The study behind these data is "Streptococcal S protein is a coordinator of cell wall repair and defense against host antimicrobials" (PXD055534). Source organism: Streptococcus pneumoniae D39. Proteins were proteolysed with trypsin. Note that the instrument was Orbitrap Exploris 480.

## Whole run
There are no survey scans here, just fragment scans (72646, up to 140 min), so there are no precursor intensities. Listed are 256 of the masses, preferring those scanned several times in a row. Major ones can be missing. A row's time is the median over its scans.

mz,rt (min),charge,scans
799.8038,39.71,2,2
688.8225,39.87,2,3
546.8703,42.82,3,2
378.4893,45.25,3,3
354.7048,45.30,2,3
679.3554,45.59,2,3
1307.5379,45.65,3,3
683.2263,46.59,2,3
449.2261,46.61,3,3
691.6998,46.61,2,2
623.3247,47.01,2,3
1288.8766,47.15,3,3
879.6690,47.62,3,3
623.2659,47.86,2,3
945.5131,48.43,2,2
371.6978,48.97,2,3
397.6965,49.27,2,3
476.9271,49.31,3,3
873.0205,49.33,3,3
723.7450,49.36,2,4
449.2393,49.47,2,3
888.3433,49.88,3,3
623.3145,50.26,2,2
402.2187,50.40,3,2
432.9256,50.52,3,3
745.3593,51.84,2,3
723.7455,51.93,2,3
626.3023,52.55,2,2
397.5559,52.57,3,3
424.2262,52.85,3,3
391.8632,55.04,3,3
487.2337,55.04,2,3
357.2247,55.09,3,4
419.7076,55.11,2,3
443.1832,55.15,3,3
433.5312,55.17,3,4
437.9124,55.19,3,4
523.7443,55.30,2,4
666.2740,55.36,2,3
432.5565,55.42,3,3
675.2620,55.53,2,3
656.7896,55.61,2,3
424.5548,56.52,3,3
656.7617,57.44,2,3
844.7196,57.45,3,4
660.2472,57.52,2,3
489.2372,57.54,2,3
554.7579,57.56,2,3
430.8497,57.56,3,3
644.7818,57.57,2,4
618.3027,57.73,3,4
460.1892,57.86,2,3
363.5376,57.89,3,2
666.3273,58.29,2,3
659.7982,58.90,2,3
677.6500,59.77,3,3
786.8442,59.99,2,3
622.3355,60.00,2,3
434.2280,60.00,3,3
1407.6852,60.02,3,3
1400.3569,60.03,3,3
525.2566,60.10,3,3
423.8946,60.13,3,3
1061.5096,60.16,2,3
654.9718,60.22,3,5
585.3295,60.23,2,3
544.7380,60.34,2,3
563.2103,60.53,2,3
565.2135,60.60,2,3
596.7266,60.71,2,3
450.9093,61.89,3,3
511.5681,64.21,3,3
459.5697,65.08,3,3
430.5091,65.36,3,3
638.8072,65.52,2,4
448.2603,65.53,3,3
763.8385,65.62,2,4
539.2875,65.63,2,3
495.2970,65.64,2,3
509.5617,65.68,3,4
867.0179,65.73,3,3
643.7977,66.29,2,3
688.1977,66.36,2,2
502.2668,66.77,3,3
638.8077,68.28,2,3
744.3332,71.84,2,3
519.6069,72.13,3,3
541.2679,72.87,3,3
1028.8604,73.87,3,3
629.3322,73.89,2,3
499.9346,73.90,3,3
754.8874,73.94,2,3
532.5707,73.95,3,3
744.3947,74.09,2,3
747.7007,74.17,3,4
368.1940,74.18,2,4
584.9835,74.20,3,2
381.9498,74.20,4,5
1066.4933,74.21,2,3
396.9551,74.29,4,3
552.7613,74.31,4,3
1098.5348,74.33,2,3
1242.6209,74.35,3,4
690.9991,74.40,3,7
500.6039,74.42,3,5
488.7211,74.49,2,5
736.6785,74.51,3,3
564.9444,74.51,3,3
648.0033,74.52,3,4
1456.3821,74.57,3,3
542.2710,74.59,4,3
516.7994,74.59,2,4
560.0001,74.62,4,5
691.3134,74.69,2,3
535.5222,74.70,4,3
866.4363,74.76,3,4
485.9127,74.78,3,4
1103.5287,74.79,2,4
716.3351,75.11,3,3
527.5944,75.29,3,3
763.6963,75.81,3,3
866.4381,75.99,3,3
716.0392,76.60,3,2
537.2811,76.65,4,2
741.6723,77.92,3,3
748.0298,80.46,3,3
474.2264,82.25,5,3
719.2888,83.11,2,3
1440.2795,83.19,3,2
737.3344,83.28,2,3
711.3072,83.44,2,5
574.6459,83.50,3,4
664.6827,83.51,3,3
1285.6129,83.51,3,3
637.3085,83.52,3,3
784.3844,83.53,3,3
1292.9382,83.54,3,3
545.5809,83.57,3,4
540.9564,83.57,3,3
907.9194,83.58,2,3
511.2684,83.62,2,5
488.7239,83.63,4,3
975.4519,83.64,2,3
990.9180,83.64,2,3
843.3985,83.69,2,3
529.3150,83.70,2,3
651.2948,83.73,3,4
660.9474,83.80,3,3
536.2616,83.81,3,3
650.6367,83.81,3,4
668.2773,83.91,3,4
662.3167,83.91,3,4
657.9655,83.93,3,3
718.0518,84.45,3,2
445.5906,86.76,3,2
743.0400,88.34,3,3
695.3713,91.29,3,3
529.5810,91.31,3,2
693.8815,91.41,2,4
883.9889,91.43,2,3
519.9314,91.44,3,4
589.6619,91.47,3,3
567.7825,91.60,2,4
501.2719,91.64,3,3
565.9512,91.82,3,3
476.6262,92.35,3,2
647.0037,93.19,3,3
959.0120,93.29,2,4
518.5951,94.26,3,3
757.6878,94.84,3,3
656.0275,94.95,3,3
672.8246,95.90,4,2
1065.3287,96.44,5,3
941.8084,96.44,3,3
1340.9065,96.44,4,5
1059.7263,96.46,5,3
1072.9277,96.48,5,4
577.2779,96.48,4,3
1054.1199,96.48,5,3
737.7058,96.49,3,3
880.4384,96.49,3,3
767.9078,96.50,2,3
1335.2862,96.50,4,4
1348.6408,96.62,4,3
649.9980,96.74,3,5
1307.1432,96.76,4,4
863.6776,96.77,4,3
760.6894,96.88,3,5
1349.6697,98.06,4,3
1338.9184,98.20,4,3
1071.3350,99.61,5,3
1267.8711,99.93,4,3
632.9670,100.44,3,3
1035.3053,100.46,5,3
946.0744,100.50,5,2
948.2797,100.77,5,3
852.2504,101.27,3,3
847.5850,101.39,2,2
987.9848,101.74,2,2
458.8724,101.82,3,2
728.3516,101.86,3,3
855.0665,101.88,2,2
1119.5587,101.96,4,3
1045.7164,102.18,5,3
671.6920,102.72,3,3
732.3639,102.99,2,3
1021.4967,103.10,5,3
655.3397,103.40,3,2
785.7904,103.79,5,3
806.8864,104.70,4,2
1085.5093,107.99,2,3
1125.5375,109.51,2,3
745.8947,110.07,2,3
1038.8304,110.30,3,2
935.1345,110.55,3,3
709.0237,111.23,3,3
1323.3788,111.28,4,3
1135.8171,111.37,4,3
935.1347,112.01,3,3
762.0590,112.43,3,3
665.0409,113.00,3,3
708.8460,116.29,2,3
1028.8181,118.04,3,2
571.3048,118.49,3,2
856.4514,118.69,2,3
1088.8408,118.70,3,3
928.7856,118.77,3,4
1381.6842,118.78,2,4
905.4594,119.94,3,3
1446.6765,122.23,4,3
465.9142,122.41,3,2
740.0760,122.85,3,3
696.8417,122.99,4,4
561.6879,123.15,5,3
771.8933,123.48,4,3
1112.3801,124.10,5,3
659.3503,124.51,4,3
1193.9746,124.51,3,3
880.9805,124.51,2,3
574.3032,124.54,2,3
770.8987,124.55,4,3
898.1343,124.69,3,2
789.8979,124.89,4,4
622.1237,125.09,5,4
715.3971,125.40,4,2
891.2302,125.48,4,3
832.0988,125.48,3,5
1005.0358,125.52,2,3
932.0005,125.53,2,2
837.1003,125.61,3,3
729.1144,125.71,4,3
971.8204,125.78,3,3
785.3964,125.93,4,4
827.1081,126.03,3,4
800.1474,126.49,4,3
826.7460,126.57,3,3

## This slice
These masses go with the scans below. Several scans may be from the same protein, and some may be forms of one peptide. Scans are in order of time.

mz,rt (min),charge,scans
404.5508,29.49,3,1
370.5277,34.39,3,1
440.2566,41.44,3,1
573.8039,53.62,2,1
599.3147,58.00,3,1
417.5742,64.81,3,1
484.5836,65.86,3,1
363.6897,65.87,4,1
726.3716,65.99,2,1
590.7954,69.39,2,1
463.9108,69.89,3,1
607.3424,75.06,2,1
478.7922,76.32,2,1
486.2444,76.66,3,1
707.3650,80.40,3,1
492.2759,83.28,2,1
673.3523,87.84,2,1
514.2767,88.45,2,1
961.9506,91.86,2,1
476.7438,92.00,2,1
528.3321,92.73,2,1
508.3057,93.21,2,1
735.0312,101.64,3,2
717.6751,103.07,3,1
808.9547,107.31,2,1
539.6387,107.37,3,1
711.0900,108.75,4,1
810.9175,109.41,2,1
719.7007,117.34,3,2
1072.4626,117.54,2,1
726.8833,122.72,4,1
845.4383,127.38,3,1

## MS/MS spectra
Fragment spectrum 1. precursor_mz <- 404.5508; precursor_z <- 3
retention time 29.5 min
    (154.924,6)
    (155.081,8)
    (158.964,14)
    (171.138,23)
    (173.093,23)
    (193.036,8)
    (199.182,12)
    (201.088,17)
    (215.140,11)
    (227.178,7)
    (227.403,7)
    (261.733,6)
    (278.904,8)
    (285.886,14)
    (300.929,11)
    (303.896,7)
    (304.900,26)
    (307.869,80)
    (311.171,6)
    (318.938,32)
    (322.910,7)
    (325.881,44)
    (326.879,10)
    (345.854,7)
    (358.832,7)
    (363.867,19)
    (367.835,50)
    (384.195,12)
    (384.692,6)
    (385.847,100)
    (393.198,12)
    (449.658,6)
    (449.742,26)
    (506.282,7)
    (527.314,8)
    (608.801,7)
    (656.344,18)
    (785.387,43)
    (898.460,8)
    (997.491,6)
Likeliest peptide: AEIIEESHKR [99%]
From: DNA-directed RNA polymerase subunit beta' (rpoC, Q04IK7)
Identified fragments: 173.093: a_2+; 201.088: b_2+; 384.195: y_6-H2O++; 384.692: y_6-NH3++; 393.198: y_6++; 449.742: y_7++; 506.282: y_8++; 527.314: y_4+; 656.344: y_5+; 785.387: y_6+; 898.460: y_7+

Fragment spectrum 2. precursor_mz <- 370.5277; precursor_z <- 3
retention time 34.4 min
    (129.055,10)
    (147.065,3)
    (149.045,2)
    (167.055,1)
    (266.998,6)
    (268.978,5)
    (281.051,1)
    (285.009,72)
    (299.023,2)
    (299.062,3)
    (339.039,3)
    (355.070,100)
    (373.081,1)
Likeliest peptide: EHQVQEALR [60%]; alternatively anything else [40%]
From: TPR domain protein (SPD_1331, A0A0H2ZNR7), if the peptide is right
Identified fragments: none made

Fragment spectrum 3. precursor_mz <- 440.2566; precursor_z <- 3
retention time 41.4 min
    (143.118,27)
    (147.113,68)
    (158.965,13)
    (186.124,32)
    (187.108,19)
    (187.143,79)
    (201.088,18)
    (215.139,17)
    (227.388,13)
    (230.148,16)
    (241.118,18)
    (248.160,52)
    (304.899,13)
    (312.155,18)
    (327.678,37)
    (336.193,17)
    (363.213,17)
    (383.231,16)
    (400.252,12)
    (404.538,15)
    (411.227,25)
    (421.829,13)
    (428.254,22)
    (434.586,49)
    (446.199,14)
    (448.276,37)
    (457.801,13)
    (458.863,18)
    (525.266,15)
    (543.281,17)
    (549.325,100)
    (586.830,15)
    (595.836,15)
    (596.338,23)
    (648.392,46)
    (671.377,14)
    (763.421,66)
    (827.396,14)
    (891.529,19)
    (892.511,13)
Likeliest peptide: KEAVKDVTSLTK [99%]
From: Non-heme iron-containing ferritin (SPD_1402, A0A0H2ZMB7)
Identified fragments: 147.113: y_1+; 187.143: int LT-CO; 201.088: int EA; 215.139: int LT; 230.148: a_2+; 241.118: b_2-NH3+; 248.160: y_2+; 312.155: b_3-NH3+; 327.678: b_6-NH3++; 336.193: b_6++; 411.227: b_4-NH3+; 428.254: b_4+; 434.586: precursor-NH3+++; 448.276: y_4+; 549.325: y_5+; 586.830: b_11++; 595.836: y_11++; 648.392: y_6+; 671.377: b_6+; 763.421: y_7+

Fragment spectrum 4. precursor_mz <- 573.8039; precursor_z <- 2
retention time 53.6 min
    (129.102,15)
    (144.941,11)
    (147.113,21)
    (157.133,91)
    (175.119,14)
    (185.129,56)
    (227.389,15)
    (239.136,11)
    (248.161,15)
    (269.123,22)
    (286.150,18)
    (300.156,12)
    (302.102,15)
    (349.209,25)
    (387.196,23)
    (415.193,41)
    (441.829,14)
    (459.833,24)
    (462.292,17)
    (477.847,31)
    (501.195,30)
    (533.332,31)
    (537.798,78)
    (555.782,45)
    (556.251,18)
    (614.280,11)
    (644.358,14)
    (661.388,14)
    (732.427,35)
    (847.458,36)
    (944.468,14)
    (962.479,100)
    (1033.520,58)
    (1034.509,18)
Likeliest peptide: LADDAQALTTK [99%]
From: Peptidoglycan hydrolase PcsB (pcsB, A0A0H2ZQ76)
Identified fragments: 129.102: y_1-H2O+; 147.113: y_1+; 157.133: a_2+; 185.129: b_2+; 248.161: y_2+; 300.156: b_3+; 349.209: y_3+; 462.292: y_4+; 533.332: y_5+; 614.280: b_6+; 644.358: y_6-NH3+; 661.388: y_6+; 732.427: y_7+; 847.458: y_8+; 944.468: y_9-H2O+; 962.479: y_9+; 1033.520: y_10+

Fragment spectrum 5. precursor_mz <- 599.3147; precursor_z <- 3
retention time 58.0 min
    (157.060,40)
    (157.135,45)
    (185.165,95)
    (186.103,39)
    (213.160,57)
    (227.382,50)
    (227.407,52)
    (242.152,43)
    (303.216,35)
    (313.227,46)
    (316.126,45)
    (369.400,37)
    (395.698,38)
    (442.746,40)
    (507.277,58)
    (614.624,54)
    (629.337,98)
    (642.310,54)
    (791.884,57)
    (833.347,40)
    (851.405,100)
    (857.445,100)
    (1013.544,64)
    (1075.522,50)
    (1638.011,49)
Likeliest peptide: VLVEAHAGLDVKDGDEK via the M+1 peak [65%]; alternatively anything else [35%]
From: Co-chaperonin GroES (groES, Q04IQ2), if the peptide is right
Identified fragments: 185.165: a_2+; 213.160: b_2+; 395.698: y_7++; 642.310: y_12++; 791.884: y_15++; 1075.522: y_10+

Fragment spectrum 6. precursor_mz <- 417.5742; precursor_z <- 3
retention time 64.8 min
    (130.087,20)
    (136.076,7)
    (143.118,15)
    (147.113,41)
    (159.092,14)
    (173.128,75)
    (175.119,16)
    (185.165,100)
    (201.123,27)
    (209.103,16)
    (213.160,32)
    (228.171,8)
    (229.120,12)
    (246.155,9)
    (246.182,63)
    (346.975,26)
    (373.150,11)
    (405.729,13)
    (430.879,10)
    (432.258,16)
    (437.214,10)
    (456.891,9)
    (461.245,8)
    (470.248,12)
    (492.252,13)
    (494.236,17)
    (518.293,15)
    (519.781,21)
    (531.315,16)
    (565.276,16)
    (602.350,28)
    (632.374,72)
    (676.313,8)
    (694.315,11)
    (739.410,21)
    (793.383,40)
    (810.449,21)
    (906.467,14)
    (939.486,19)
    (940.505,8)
Likeliest peptide: VLVEAHAGLDVK [99%]
From: Co-chaperonin GroES (groES, Q04IQ2)
Identified fragments: 130.087: y_1-NH3+; 147.113: y_1+; 185.165: a_2+; 201.123: int VE-CO; 209.103: int AH; 213.160: b_2+; 228.171: y_2-H2O+; 229.120: int VE; 246.182: y_2+; 405.729: y_8++; 437.214: int VEAH; 461.245: y_9-H2O++; 470.248: y_9++; 519.781: y_10++; 531.315: y_5+; 602.350: y_6+; 739.410: y_7+; 810.449: y_8+; 939.486: y_9+

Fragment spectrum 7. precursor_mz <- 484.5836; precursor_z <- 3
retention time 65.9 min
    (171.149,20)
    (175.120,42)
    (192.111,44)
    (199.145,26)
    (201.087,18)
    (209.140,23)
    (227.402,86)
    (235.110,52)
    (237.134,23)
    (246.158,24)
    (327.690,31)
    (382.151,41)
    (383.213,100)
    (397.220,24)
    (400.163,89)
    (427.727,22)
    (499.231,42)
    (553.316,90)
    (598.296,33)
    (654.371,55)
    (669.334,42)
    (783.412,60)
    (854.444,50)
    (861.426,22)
Likeliest peptide: DFHVVAETGIHAR [99%]
From: Phosphocarrier protein HPr (ptsH, A0A0H2ZP52)
Identified fragments: 171.149: int VV-CO; 175.120: y_1+; 192.111: y_3++; 199.145: int VV; 201.087: int AE; 209.140: int HV-CO; 235.110: a_2+; 237.134: int HV; 246.158: y_2+; 327.690: y_6++; 382.151: b_3-H2O+; 383.213: y_3+; 397.220: y_11+++; 400.163: b_3+; 427.727: y_8++; 499.231: b_4+; 553.316: y_5+; 598.296: b_5+; 654.371: y_6+; 669.334: b_6+; 783.412: y_7+; 854.444: y_8+

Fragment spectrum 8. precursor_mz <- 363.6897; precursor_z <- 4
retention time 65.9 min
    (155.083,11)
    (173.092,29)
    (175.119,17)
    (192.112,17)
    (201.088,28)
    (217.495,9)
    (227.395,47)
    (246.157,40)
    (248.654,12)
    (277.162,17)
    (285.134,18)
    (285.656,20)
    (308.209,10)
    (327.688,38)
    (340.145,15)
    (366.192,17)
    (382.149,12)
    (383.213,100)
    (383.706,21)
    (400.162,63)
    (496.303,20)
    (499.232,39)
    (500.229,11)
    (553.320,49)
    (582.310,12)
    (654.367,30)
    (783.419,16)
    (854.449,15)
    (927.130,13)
Same neutral mass as scan 7, at another charge and at about the same time. Shared peaks include that scan's y_2+, y_3+, y_3++, y_5+, y_6+, y_6++, y_7+ and y_8+.
Likeliest peptide: DFHVVAETGIHAR [99%]
From: Phosphocarrier protein HPr (ptsH, A0A0H2ZP52)
Identified fragments: 173.092: int AE-CO; 175.119: y_1+; 192.112: y_3++; 201.088: int AE; 246.157: y_2+; 248.654: y_4++; 277.162: y_5++; 285.134: int FH; 327.688: y_6++; 366.192: y_3-NH3+; 382.149: b_3-H2O+; 383.213: y_3+; 400.162: b_3+; 496.303: y_4+; 499.232: b_4+; 553.320: y_5+; 654.367: y_6+; 783.419: y_7+; 854.449: y_8+

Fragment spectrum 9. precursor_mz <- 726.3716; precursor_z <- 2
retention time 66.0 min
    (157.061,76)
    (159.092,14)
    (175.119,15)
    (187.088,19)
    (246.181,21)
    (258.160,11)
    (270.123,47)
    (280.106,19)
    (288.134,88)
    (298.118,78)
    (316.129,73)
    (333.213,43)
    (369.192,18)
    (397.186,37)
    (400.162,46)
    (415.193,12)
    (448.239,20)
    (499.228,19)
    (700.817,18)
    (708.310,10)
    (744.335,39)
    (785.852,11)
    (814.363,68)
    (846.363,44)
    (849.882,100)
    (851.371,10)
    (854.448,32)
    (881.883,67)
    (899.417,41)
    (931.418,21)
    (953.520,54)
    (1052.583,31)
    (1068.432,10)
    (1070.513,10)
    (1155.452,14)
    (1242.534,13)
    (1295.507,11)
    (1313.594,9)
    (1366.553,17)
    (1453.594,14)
The same neutral mass as scan 7, at another charge and at about the same time. The peaks in common include that scan's b_3+, b_4+, y_1+ and y_8+.
Likeliest peptide: DFHVVAETGIHAR [85%]; alternatively anything else [15%]
From: Phosphocarrier protein HPr (ptsH, A0A0H2ZP52)
Identified fragments: 175.119: y_1+; 400.162: b_3+; 499.228: b_4+; 854.448: y_8+; 899.417: b_8+; 953.520: y_9+; 1052.583: y_10+

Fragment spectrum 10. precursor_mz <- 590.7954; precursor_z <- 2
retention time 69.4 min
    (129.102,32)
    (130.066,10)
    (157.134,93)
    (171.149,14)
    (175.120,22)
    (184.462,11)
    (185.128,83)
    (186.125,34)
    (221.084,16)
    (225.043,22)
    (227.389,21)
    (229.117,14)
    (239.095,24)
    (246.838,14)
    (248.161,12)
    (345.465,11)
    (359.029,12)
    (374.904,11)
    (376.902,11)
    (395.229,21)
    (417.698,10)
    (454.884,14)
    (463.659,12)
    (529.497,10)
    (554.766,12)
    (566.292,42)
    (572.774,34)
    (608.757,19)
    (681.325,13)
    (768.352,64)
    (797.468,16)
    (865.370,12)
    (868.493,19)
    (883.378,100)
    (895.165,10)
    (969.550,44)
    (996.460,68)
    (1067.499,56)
Likeliest peptide: IALDSDGNFTK [99%]
From: Glycine--tRNA ligase beta subunit (glyS, Q04JM8)
Identified fragments: 129.102: y_1-H2O+; 157.134: a_2+; 185.128: b_2+; 229.117: int LD; 248.161: y_2+; 395.229: y_3+; 566.292: y_5+; 681.325: y_6+; 768.352: y_7+; 865.370: y_8-H2O+; 883.378: y_8+; 996.460: y_9+; 1067.499: y_10+

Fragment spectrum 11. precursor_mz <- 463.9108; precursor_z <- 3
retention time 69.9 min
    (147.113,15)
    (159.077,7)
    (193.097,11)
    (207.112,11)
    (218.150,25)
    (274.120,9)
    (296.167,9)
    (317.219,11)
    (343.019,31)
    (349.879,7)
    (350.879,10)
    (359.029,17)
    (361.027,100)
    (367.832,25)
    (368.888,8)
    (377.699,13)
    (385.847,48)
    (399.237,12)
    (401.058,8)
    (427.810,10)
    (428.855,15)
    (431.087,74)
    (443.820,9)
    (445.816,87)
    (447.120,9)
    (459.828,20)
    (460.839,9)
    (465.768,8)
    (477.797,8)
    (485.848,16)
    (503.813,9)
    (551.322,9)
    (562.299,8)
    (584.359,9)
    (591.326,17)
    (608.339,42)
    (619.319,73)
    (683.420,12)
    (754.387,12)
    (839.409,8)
Likeliest peptide: LREYGYGSFVAK [99%]
From: DNA-directed RNA polymerase subunit beta' (rpoC, Q04IK7)
Identified fragments: 147.113: y_1+; 218.150: y_2+; 317.219: y_3+; 399.237: b_3+; 551.322: y_5+; 562.299: b_4+; 591.326: a_5+; 608.339: y_6+; 619.319: b_5+; 754.387: y_7-NH3+; 839.409: b_7+

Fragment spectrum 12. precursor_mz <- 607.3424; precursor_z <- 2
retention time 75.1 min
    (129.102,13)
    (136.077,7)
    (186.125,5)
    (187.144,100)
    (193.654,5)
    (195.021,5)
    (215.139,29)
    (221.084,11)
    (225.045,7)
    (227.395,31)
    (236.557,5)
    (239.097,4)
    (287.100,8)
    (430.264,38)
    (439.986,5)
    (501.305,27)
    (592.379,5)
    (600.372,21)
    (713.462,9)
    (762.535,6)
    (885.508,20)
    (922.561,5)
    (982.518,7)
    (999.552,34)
Likeliest peptide: TLNGDLVAPSVK [99%]
From: Co-chaperonin GroES (groES, Q04IQ2)
Identified fragments: 129.102: y_1-H2O+; 187.144: a_2+; 215.139: b_2+; 287.100: int NGD; 430.264: y_4+; 501.305: y_5+; 600.372: y_6+; 713.462: y_7+; 885.508: y_9+; 982.518: y_10-NH3+; 999.552: y_10+

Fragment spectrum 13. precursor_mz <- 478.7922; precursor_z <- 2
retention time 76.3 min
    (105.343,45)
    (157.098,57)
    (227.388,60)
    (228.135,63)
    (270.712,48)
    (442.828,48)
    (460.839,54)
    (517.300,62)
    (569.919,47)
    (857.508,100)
Likeliest peptide: VGAVLAIADK [90%]
From: Glycine--tRNA ligase beta subunit (glyS, Q04JM8)
Identified fragments: 157.098: b_2+; 228.135: b_3+; 517.300: y_5+; 857.508: y_9+

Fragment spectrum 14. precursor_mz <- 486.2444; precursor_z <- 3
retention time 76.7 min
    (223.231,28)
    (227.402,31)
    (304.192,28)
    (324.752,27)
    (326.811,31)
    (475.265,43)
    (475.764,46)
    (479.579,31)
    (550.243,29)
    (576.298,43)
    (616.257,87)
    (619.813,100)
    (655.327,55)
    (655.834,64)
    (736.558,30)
Likeliest peptide: FASSDLNDLYRR [90%]
From: DNA-directed RNA polymerase subunit beta' (rpoC, Q04IK7)
Identified fragments: 304.192: y_4++; 475.265: y_7++; 475.764: y_7++ M+1; 576.298: y_9++; 619.813: y_10++; 655.327: y_11++; 655.834: y_11++ M+1

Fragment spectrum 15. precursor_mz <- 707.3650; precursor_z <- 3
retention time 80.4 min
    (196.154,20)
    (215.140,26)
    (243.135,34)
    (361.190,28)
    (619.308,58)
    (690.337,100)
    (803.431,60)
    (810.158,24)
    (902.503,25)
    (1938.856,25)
Likeliest peptide: IEEKEQTVGGFVLAGSAQEK [90%]
From: Co-chaperonin GroES (groES, Q04IQ2)
Identified fragments: 215.140: a_2+; 243.135: b_2+; 361.190: int VGGF; 619.308: y_6+; 803.431: y_8+; 902.503: y_9+

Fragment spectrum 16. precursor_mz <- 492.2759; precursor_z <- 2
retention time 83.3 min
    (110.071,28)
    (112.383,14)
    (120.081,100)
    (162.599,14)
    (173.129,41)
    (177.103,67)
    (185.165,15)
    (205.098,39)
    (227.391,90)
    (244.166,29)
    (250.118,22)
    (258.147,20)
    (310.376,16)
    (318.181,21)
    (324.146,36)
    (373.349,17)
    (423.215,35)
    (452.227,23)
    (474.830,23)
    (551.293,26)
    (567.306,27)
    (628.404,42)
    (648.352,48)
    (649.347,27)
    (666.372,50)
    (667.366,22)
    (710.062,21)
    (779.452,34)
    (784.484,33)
Likeliest peptide: GFLVWHPK [98%]
From: Non-heme iron-containing ferritin (SPD_1402, A0A0H2ZMB7)
Identified fragments: 110.071: imm. H; 120.081: imm. F; 177.103: a_2+; 205.098: b_2+; 244.166: y_2+; 318.181: b_3+; 324.146: int WH; 423.215: int VWH; 567.306: y_4+; 649.347: y_5-NH3+; 666.372: y_5+; 779.452: y_6+

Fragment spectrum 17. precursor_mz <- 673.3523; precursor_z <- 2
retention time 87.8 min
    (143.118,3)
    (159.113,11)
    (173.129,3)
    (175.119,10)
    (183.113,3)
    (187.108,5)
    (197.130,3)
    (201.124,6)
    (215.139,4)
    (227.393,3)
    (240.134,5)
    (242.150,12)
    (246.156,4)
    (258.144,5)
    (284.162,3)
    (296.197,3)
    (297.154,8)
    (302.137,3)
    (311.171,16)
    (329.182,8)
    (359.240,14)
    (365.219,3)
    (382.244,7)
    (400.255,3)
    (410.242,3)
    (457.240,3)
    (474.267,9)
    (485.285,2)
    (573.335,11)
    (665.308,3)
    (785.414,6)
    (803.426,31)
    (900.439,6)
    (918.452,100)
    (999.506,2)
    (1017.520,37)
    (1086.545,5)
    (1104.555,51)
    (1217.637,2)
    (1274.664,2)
Likeliest peptide: AGLSVDETVDLAR [99%]
From: Glycine--tRNA ligase beta subunit (glyS, Q04JM8)
Identified fragments: 159.113: int SV-CO; 173.129: int LS-CO; 175.119: y_1+; 183.113: int LS-H2O; 187.108: int SV; 201.124: int LS; 240.134: int GLS-H2O; 242.150: b_3+; 246.156: y_2+; 258.144: int GLS; 302.137: int SVD; 311.171: b_4-H2O+; 329.182: b_4+; 359.240: y_3+; 410.242: b_5-H2O+; 457.240: y_4-NH3+; 474.267: y_4+; 573.335: y_5+; 785.414: y_7-H2O+; 803.426: y_7+; 900.439: y_8-H2O+; 918.452: y_8+; 999.506: y_9-H2O+; 1017.520: y_9+; 1086.545: y_10-H2O+; 1104.555: y_10+; 1217.637: y_11+; 1274.664: y_12+

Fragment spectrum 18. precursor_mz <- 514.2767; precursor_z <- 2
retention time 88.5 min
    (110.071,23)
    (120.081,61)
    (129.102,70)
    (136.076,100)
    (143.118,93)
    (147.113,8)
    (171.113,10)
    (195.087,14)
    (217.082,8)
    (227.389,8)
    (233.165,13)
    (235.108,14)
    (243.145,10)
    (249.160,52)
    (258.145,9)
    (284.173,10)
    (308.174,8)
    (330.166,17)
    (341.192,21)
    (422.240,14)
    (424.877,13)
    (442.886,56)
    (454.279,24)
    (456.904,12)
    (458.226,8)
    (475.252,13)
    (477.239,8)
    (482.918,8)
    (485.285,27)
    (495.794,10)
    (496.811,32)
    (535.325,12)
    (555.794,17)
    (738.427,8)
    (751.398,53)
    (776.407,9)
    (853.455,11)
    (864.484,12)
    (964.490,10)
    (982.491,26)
Likeliest peptide: YLSELFQK [98%]
From: Non-heme iron-containing ferritin (SPD_1402, A0A0H2ZMB7)
Identified fragments: 120.081: imm. F; 129.102: y_1-H2O+; 136.076: imm. Y; 147.113: y_1+; 249.160: a_2+; 258.145: y_2-NH3+; 330.166: int LSE; 422.240: y_3+; 477.239: int SELF; 535.325: y_4+; 751.398: y_6+; 864.484: y_7+

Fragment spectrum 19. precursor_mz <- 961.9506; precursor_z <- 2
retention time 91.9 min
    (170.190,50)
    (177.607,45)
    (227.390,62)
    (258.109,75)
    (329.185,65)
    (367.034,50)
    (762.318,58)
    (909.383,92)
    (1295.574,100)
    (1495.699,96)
Likeliest peptide: AEGVATVDSALFENDQEK [90%]
From: Glycine--tRNA ligase beta subunit (glyS, Q04JM8)
Identified fragments: 258.109: b_3+; 762.318: y_6+; 909.383: y_7+; 1295.574: y_11+; 1495.699: y_13+

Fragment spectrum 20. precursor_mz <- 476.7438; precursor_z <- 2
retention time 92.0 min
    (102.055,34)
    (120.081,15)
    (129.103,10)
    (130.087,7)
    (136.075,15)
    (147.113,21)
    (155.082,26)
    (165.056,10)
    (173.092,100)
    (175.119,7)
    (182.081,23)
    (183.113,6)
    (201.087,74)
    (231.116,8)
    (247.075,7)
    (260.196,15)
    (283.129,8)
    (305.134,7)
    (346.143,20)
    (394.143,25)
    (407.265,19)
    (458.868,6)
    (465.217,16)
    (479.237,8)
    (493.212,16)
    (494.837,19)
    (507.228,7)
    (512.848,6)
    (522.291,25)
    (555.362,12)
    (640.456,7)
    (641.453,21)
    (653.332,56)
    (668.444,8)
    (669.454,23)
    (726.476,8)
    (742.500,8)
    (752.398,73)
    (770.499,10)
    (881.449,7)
Likeliest peptide: AEVMDFIK [99%]
From: Glycine--tRNA ligase beta subunit (glyS, Q04JM8)
Identified fragments: 102.055: imm. E; 120.081: imm. F; 129.103: y_1-H2O+; 130.087: y_1-NH3+; 147.113: y_1+; 173.092: a_2+; 201.087: b_2+; 231.116: int VM; 247.075: int MD; 260.196: y_2+; 346.143: int VMD; 394.143: int MDF; 407.265: y_3+; 493.212: int VMDF; 507.228: int MDFI; 522.291: y_4+; 653.332: y_5+; 752.398: y_6+; 881.449: y_7+

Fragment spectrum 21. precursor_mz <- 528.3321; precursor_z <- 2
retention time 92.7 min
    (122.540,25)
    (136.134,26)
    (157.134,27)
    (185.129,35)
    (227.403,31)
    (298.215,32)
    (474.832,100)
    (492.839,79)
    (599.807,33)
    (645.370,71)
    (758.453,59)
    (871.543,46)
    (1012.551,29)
Likeliest peptide: AIILAAGLGTR [80%]; alternatively ALILAAGLGTR [10%]
Mass alone cannot separate the I and L versions.
From: Choline-phosphate cytidylyltransferase (licC, Q8DPI6)
Identified fragments for the first candidate: 157.134: a_2+; 185.129: b_2+; 298.215: b_3+; 645.370: y_7+; 758.453: y_8+; 871.543: y_9+

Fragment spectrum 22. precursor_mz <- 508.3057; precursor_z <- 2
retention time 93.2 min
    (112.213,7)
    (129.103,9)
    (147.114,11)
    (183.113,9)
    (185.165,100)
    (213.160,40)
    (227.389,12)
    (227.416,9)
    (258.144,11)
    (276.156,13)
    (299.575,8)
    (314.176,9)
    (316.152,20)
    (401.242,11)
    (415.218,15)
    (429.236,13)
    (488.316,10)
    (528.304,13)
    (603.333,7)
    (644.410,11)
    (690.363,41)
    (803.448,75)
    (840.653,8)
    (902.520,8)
Likeliest peptide: LVISDLVEK [99%]
From: Glycine--tRNA ligase beta subunit (glyS, Q04JM8)
Identified fragments: 129.103: y_1-H2O+; 147.114: y_1+; 185.165: a_2+; 213.160: b_2+; 258.144: y_2-H2O+; 276.156: y_2+; 316.152: int ISD; 415.218: int VISD; 429.236: int ISDL; 488.316: y_4+; 528.304: b_5+; 603.333: y_5+; 690.363: y_6+; 803.448: y_7+; 902.520: y_8+

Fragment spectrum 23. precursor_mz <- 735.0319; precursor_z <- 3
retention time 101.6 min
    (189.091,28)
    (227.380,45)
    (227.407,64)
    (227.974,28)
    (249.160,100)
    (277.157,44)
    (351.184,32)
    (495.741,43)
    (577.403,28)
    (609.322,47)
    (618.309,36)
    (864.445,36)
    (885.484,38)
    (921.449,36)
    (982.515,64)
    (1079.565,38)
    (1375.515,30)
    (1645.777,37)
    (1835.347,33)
Likeliest peptide: LYINDKETDEPYLADYIK [60%]; alternatively anything else [40%]
From: Signal peptidase I (lepB, O07344), if the peptide is right
Identified fragments: 249.160: a_2+; 277.157: b_2+; 609.322: y_5+; 885.484: y_7+; 982.515: y_8+

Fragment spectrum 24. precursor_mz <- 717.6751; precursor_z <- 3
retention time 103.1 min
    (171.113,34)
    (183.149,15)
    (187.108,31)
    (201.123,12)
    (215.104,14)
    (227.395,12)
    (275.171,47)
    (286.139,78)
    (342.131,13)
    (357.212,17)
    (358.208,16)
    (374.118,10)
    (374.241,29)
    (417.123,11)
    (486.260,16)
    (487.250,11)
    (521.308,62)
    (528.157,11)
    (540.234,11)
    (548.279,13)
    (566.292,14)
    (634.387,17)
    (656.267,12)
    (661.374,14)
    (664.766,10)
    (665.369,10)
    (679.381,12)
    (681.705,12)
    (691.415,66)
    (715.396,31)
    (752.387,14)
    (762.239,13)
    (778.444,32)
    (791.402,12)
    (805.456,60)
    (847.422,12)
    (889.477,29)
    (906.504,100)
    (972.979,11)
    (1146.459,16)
Likeliest peptide: GLDVTDEEGDDVTNGIFVGAK [99%]
From: Non-heme iron-containing ferritin (SPD_1402, A0A0H2ZMB7)
Identified fragments: 171.113: b_2+; 187.108: int DV-CO; 201.123: y_2-NH3+; 215.104: int DV; 275.171: y_3+; 286.139: b_3+; 357.212: y_4-NH3+; 374.118: int DEE; 374.241: y_4+; 417.123: int EGDD; 486.260: b_5+; 521.308: y_5+; 634.387: y_6+; 691.415: y_7+; 805.456: y_8+; 889.477: y_9-NH3+; 906.504: y_9+
Probable co-eluting peptide: IDLHSIVPIGQDPHEYEPLPEDVKK (4+, m/z 717.88): 566.292: b_5+; 679.381: b_6+; 715.396: y_6+; 778.444: b_7+

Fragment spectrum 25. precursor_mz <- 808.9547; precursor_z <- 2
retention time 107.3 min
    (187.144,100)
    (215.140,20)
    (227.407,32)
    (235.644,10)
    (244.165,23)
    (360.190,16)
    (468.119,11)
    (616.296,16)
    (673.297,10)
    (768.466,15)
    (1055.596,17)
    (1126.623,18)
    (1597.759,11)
Likeliest peptide: YTLLAGETPAVAAAIR [60%]; alternatively anything else [40%]
From: Glycine--tRNA ligase beta subunit (glyS, Q04JM8), if the peptide is right
Identified fragments: 360.190: b_3-H2O+; 768.466: y_8+; 1055.596: y_11+; 1126.623: y_12+

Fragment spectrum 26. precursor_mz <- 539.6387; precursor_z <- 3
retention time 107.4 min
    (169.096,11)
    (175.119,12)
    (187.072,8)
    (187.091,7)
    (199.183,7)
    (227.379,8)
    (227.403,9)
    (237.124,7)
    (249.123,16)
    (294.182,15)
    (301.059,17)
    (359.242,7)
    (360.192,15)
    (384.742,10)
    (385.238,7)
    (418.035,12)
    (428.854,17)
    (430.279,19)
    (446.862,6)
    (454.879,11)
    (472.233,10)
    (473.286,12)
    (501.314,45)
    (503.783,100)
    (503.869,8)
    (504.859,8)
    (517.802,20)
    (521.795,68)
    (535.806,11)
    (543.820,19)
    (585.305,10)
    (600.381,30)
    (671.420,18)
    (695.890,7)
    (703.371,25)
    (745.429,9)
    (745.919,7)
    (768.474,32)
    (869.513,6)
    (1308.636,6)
Likeliest peptide: YTLLAGETPAVAAAIR [99%]
From: Glycine--tRNA ligase beta subunit (glyS, Q04JM8)
Identified fragments: 175.119: y_1+; 237.124: a_2+; 359.242: y_3+; 360.192: b_3-H2O+; 384.742: y_8++; 430.279: y_4+; 501.314: y_5+; 600.381: y_6+; 671.420: y_7+; 768.474: y_8+; 869.513: y_9+

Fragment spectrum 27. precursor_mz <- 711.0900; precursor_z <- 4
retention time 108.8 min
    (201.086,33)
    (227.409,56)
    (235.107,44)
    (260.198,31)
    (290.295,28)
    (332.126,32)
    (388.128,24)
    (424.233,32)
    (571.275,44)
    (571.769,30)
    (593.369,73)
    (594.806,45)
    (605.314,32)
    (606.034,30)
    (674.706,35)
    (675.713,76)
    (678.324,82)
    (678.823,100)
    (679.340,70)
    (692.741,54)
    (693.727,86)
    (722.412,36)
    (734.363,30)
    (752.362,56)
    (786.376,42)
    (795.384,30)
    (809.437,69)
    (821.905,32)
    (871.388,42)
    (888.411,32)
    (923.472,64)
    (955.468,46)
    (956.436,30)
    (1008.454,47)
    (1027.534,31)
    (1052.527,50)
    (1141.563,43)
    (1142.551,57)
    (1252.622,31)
Likeliest peptide: KGHTPYVGDWVDFSAEENSEGYILK [90%]
From: Small ribosomal subunit biogenesis GTPase RsgA (rsgA, P67684)
Identified fragments: 260.198: y_2+; 424.233: b_4+; 571.275: b_10++; 593.369: y_5+; 678.324: b_12++; 678.823: b_12++ M+1; 722.412: y_6+; 786.376: b_14-H2O++; 795.384: b_14++; 809.437: y_7+; 821.905: b_15-H2O++; 923.472: y_8+; 955.468: b_9+; 1008.454: b_18-NH3++; 1052.527: y_9+; 1141.563: b_10+; 1252.622: y_11+

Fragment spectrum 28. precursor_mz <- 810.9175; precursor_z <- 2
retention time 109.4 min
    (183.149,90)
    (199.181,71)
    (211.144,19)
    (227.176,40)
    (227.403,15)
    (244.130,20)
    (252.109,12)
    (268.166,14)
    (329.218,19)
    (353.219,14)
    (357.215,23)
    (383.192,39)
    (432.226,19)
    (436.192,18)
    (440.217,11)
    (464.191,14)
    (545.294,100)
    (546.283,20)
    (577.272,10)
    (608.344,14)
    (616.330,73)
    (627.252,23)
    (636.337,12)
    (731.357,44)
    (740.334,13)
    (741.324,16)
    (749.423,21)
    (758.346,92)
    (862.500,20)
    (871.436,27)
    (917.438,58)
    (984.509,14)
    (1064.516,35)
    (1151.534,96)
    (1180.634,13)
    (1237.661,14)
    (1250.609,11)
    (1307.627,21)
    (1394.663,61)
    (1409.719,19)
Likeliest peptide: ILSGVSFWDAPTAEK [99%]
From: Choline-phosphate cytidylyltransferase (licC, Q8DPI6)
Identified fragments: 199.181: a_2+; 227.176: b_2+; 244.130: int SGV; 353.219: b_4-H2O+; 357.215: int LSGV; 545.294: y_5+; 616.330: y_6+; 731.357: y_7+; 917.438: y_8+; 1064.516: y_9+; 1151.534: y_10+; 1250.609: y_11+; 1307.627: y_12+; 1394.663: y_13+

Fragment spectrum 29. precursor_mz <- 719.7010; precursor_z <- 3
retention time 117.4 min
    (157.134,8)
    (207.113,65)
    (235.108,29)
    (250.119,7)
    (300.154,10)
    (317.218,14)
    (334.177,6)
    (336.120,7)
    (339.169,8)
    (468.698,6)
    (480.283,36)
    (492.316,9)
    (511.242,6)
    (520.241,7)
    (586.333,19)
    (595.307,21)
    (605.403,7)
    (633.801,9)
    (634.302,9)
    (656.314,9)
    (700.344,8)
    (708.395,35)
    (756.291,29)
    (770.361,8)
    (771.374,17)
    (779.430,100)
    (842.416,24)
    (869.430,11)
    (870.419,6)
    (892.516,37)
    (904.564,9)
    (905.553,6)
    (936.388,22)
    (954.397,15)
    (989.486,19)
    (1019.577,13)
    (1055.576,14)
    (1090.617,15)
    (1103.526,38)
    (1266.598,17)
Likeliest peptide: VEGHSMDPTLADGEILFVVK [90%]
From: Signal peptidase I (lepB, O07344)
Identified fragments: 468.698: b_9-H2O++; 492.316: y_4+; 605.403: y_5+; 756.291: b_7+; 904.564: y_8+; 936.388: b_9-H2O+; 954.397: b_9+; 1019.577: y_9+; 1090.617: y_10+

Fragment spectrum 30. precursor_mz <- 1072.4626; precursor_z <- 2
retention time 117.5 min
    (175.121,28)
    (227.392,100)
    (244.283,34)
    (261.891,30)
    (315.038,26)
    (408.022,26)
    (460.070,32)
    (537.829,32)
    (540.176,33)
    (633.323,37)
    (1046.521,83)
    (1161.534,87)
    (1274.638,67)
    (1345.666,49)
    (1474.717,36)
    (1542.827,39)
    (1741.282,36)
Likeliest peptide: MDEYMEALDGQLDEISER [90%]
From: Non-heme iron-containing ferritin (SPD_1402, A0A0H2ZMB7)
Identified fragments: 175.121: y_1+; 633.323: y_5+; 1046.521: y_9+; 1161.534: y_10+; 1274.638: y_11+; 1345.666: y_12+; 1474.717: y_13+

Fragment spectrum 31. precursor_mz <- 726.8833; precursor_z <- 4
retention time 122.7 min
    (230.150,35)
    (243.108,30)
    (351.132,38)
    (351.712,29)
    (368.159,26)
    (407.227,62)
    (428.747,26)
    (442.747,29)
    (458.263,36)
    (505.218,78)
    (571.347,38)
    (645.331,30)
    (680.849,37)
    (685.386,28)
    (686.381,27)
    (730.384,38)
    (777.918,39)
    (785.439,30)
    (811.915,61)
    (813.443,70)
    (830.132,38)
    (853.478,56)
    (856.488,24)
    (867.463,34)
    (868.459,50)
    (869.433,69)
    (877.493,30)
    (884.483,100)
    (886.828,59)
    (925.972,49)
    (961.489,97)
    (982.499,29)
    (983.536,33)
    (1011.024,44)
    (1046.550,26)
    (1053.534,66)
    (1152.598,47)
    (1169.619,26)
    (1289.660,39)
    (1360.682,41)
Likeliest peptide: TKEVLNQAVADLYVAHVALHQVHWY [99%]
From: Non-heme iron-containing ferritin (SPD_1402, A0A0H2ZMB7)
Identified fragments: 230.150: b_2+; 243.108: int NQ; 368.159: y_2+; 407.227: b_7++; 442.747: b_8++; 458.263: b_4+; 505.218: y_3+; 571.347: b_5+; 645.331: y_10++; 680.849: y_11++; 685.386: b_6+; 730.384: y_12++; 811.915: y_13++; 813.443: b_7+; 856.488: a_8+; 867.463: b_8-NH3+; 868.459: y_14++; 884.483: b_8+; 925.972: y_15++; 961.489: y_16++; 982.499: y_7+; 983.536: b_9+; 1011.024: y_17++; 1046.550: y_18++; 1053.534: y_8+; 1152.598: y_9+; 1169.619: b_11+; 1289.660: y_10+; 1360.682: y_11+

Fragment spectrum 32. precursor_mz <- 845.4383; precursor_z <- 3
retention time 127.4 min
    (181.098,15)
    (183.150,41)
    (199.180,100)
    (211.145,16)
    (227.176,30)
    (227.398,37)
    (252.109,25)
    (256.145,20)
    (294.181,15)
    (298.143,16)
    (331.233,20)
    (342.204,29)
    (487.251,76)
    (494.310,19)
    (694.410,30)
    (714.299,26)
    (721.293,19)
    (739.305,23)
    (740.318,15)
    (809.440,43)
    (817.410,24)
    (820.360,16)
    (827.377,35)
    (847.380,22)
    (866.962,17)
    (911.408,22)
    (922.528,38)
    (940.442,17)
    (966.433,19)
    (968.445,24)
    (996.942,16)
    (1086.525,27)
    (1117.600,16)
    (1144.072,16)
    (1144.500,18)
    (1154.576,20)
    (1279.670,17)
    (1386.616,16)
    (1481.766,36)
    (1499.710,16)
Likeliest peptide: ILDAFGWHIAMDELIDSLYALK [90%]
From: Glycine--tRNA ligase beta subunit (glyS, Q04JM8)
Identified fragments: 199.180: a_2+; 227.176: b_2+; 331.233: y_3+; 342.204: b_3+; 694.410: y_6+; 809.440: y_7+; 922.528: y_8+; 1154.576: y_20++; 1279.670: y_11+; 1481.766: y_13+; 1499.710: b_13+

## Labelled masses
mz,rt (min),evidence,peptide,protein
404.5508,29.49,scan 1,AEIIEESHKR,rpoC
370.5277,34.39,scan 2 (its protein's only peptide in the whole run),EHQVQEALR (uncertain),"TPR domain protein (A0A0H2ZNR7), if the peptide is right (rests on one peptide)"
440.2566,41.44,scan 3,KEAVKDVTSLTK,Non-heme iron-containing ferritin (A0A0H2ZMB7)
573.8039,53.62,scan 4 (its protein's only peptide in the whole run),LADDAQALTTK,pcsB (rests on one peptide)
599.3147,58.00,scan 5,VLVEAHAGLDVKDGDEK via the M+1 peak (uncertain),"groES, if the peptide is right"
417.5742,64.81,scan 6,VLVEAHAGLDVK,groES
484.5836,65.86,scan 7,DFHVVAETGIHAR,ptsH
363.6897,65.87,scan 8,DFHVVAETGIHAR,ptsH
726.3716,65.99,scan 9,DFHVVAETGIHAR,ptsH
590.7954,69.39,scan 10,IALDSDGNFTK,glyS
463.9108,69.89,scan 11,LREYGYGSFVAK,rpoC
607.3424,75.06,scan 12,TLNGDLVAPSVK,groES
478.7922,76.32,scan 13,VGAVLAIADK,glyS
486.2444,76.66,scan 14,FASSDLNDLYRR,rpoC
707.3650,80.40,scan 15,IEEKEQTVGGFVLAGSAQEK,groES
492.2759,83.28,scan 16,GFLVWHPK,Non-heme iron-containing ferritin (A0A0H2ZMB7)
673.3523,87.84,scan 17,AGLSVDETVDLAR,glyS
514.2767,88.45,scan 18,YLSELFQK,Non-heme iron-containing ferritin (A0A0H2ZMB7)
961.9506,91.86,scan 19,AEGVATVDSALFENDQEK,glyS
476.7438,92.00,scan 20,AEVMDFIK,glyS
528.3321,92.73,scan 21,AIILAAGLGTR (I or L uncertain),licC
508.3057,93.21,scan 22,LVISDLVEK,glyS
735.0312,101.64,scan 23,LYINDKETDEPYLADYIK (uncertain),"lepB, if the peptide is right"
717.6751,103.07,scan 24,GLDVTDEEGDDVTNGIFVGAK,Non-heme iron-containing ferritin (A0A0H2ZMB7)
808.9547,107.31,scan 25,YTLLAGETPAVAAAIR (uncertain),"glyS, if the peptide is right"
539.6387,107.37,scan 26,YTLLAGETPAVAAAIR,glyS
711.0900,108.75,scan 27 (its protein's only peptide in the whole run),KGHTPYVGDWVDFSAEENSEGYILK,rsgA (rests on one peptide)
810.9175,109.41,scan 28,ILSGVSFWDAPTAEK,licC
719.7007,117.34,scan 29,VEGHSMDPTLADGEILFVVK,lepB
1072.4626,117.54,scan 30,MDEYMEALDGQLDEISER,Non-heme iron-containing ferritin (A0A0H2ZMB7)
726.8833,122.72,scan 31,TKEVLNQAVADLYVAHVALHQVHWY,Non-heme iron-containing ferritin (A0A0H2ZMB7)
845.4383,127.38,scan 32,ILDAFGWHIAMDELIDSLYALK,glyS

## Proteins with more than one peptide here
- Scans 1, 11 and 14: 3 peptides of DNA-directed RNA polymerase subunit beta' (rpoC, Q04IK7). These scans cover residues 159-170, 250-261 and 670-679 of its 1225 residues.
- Scans 3, 16, 18, 24, 30 and 31: 6 peptides of Non-heme iron-containing ferritin (SPD_1402, A0A0H2ZMB7). These scans cover residues 6-17, 26-50, 55-80 and 124-152 of its 172 residues.
- Scans 6, 12 and 15: 3 peptides of Co-chaperonin GroES (groES, Q04IQ2). These scans cover residues 13-32, 47-58 and 63-74 of its 94 residues. Scan 5 may belong here too.
- Scans 10, 13, 17, 19, 20, 22, 26 and 32: 8 peptides of Glycine--tRNA ligase beta subunit (glyS, Q04JM8). These scans cover residues 78-88, 336-344, 375-387, 415-430, 447-456, 489-510, 520-527 and 589-606 of its 678 residues. Scan 25 may belong here too.
- Scans 21 and 28: 2 peptides of Choline-phosphate cytidylyltransferase (licC, Q8DPI6). These scans cover residues 3-13 and 153-167 of its 229 residues.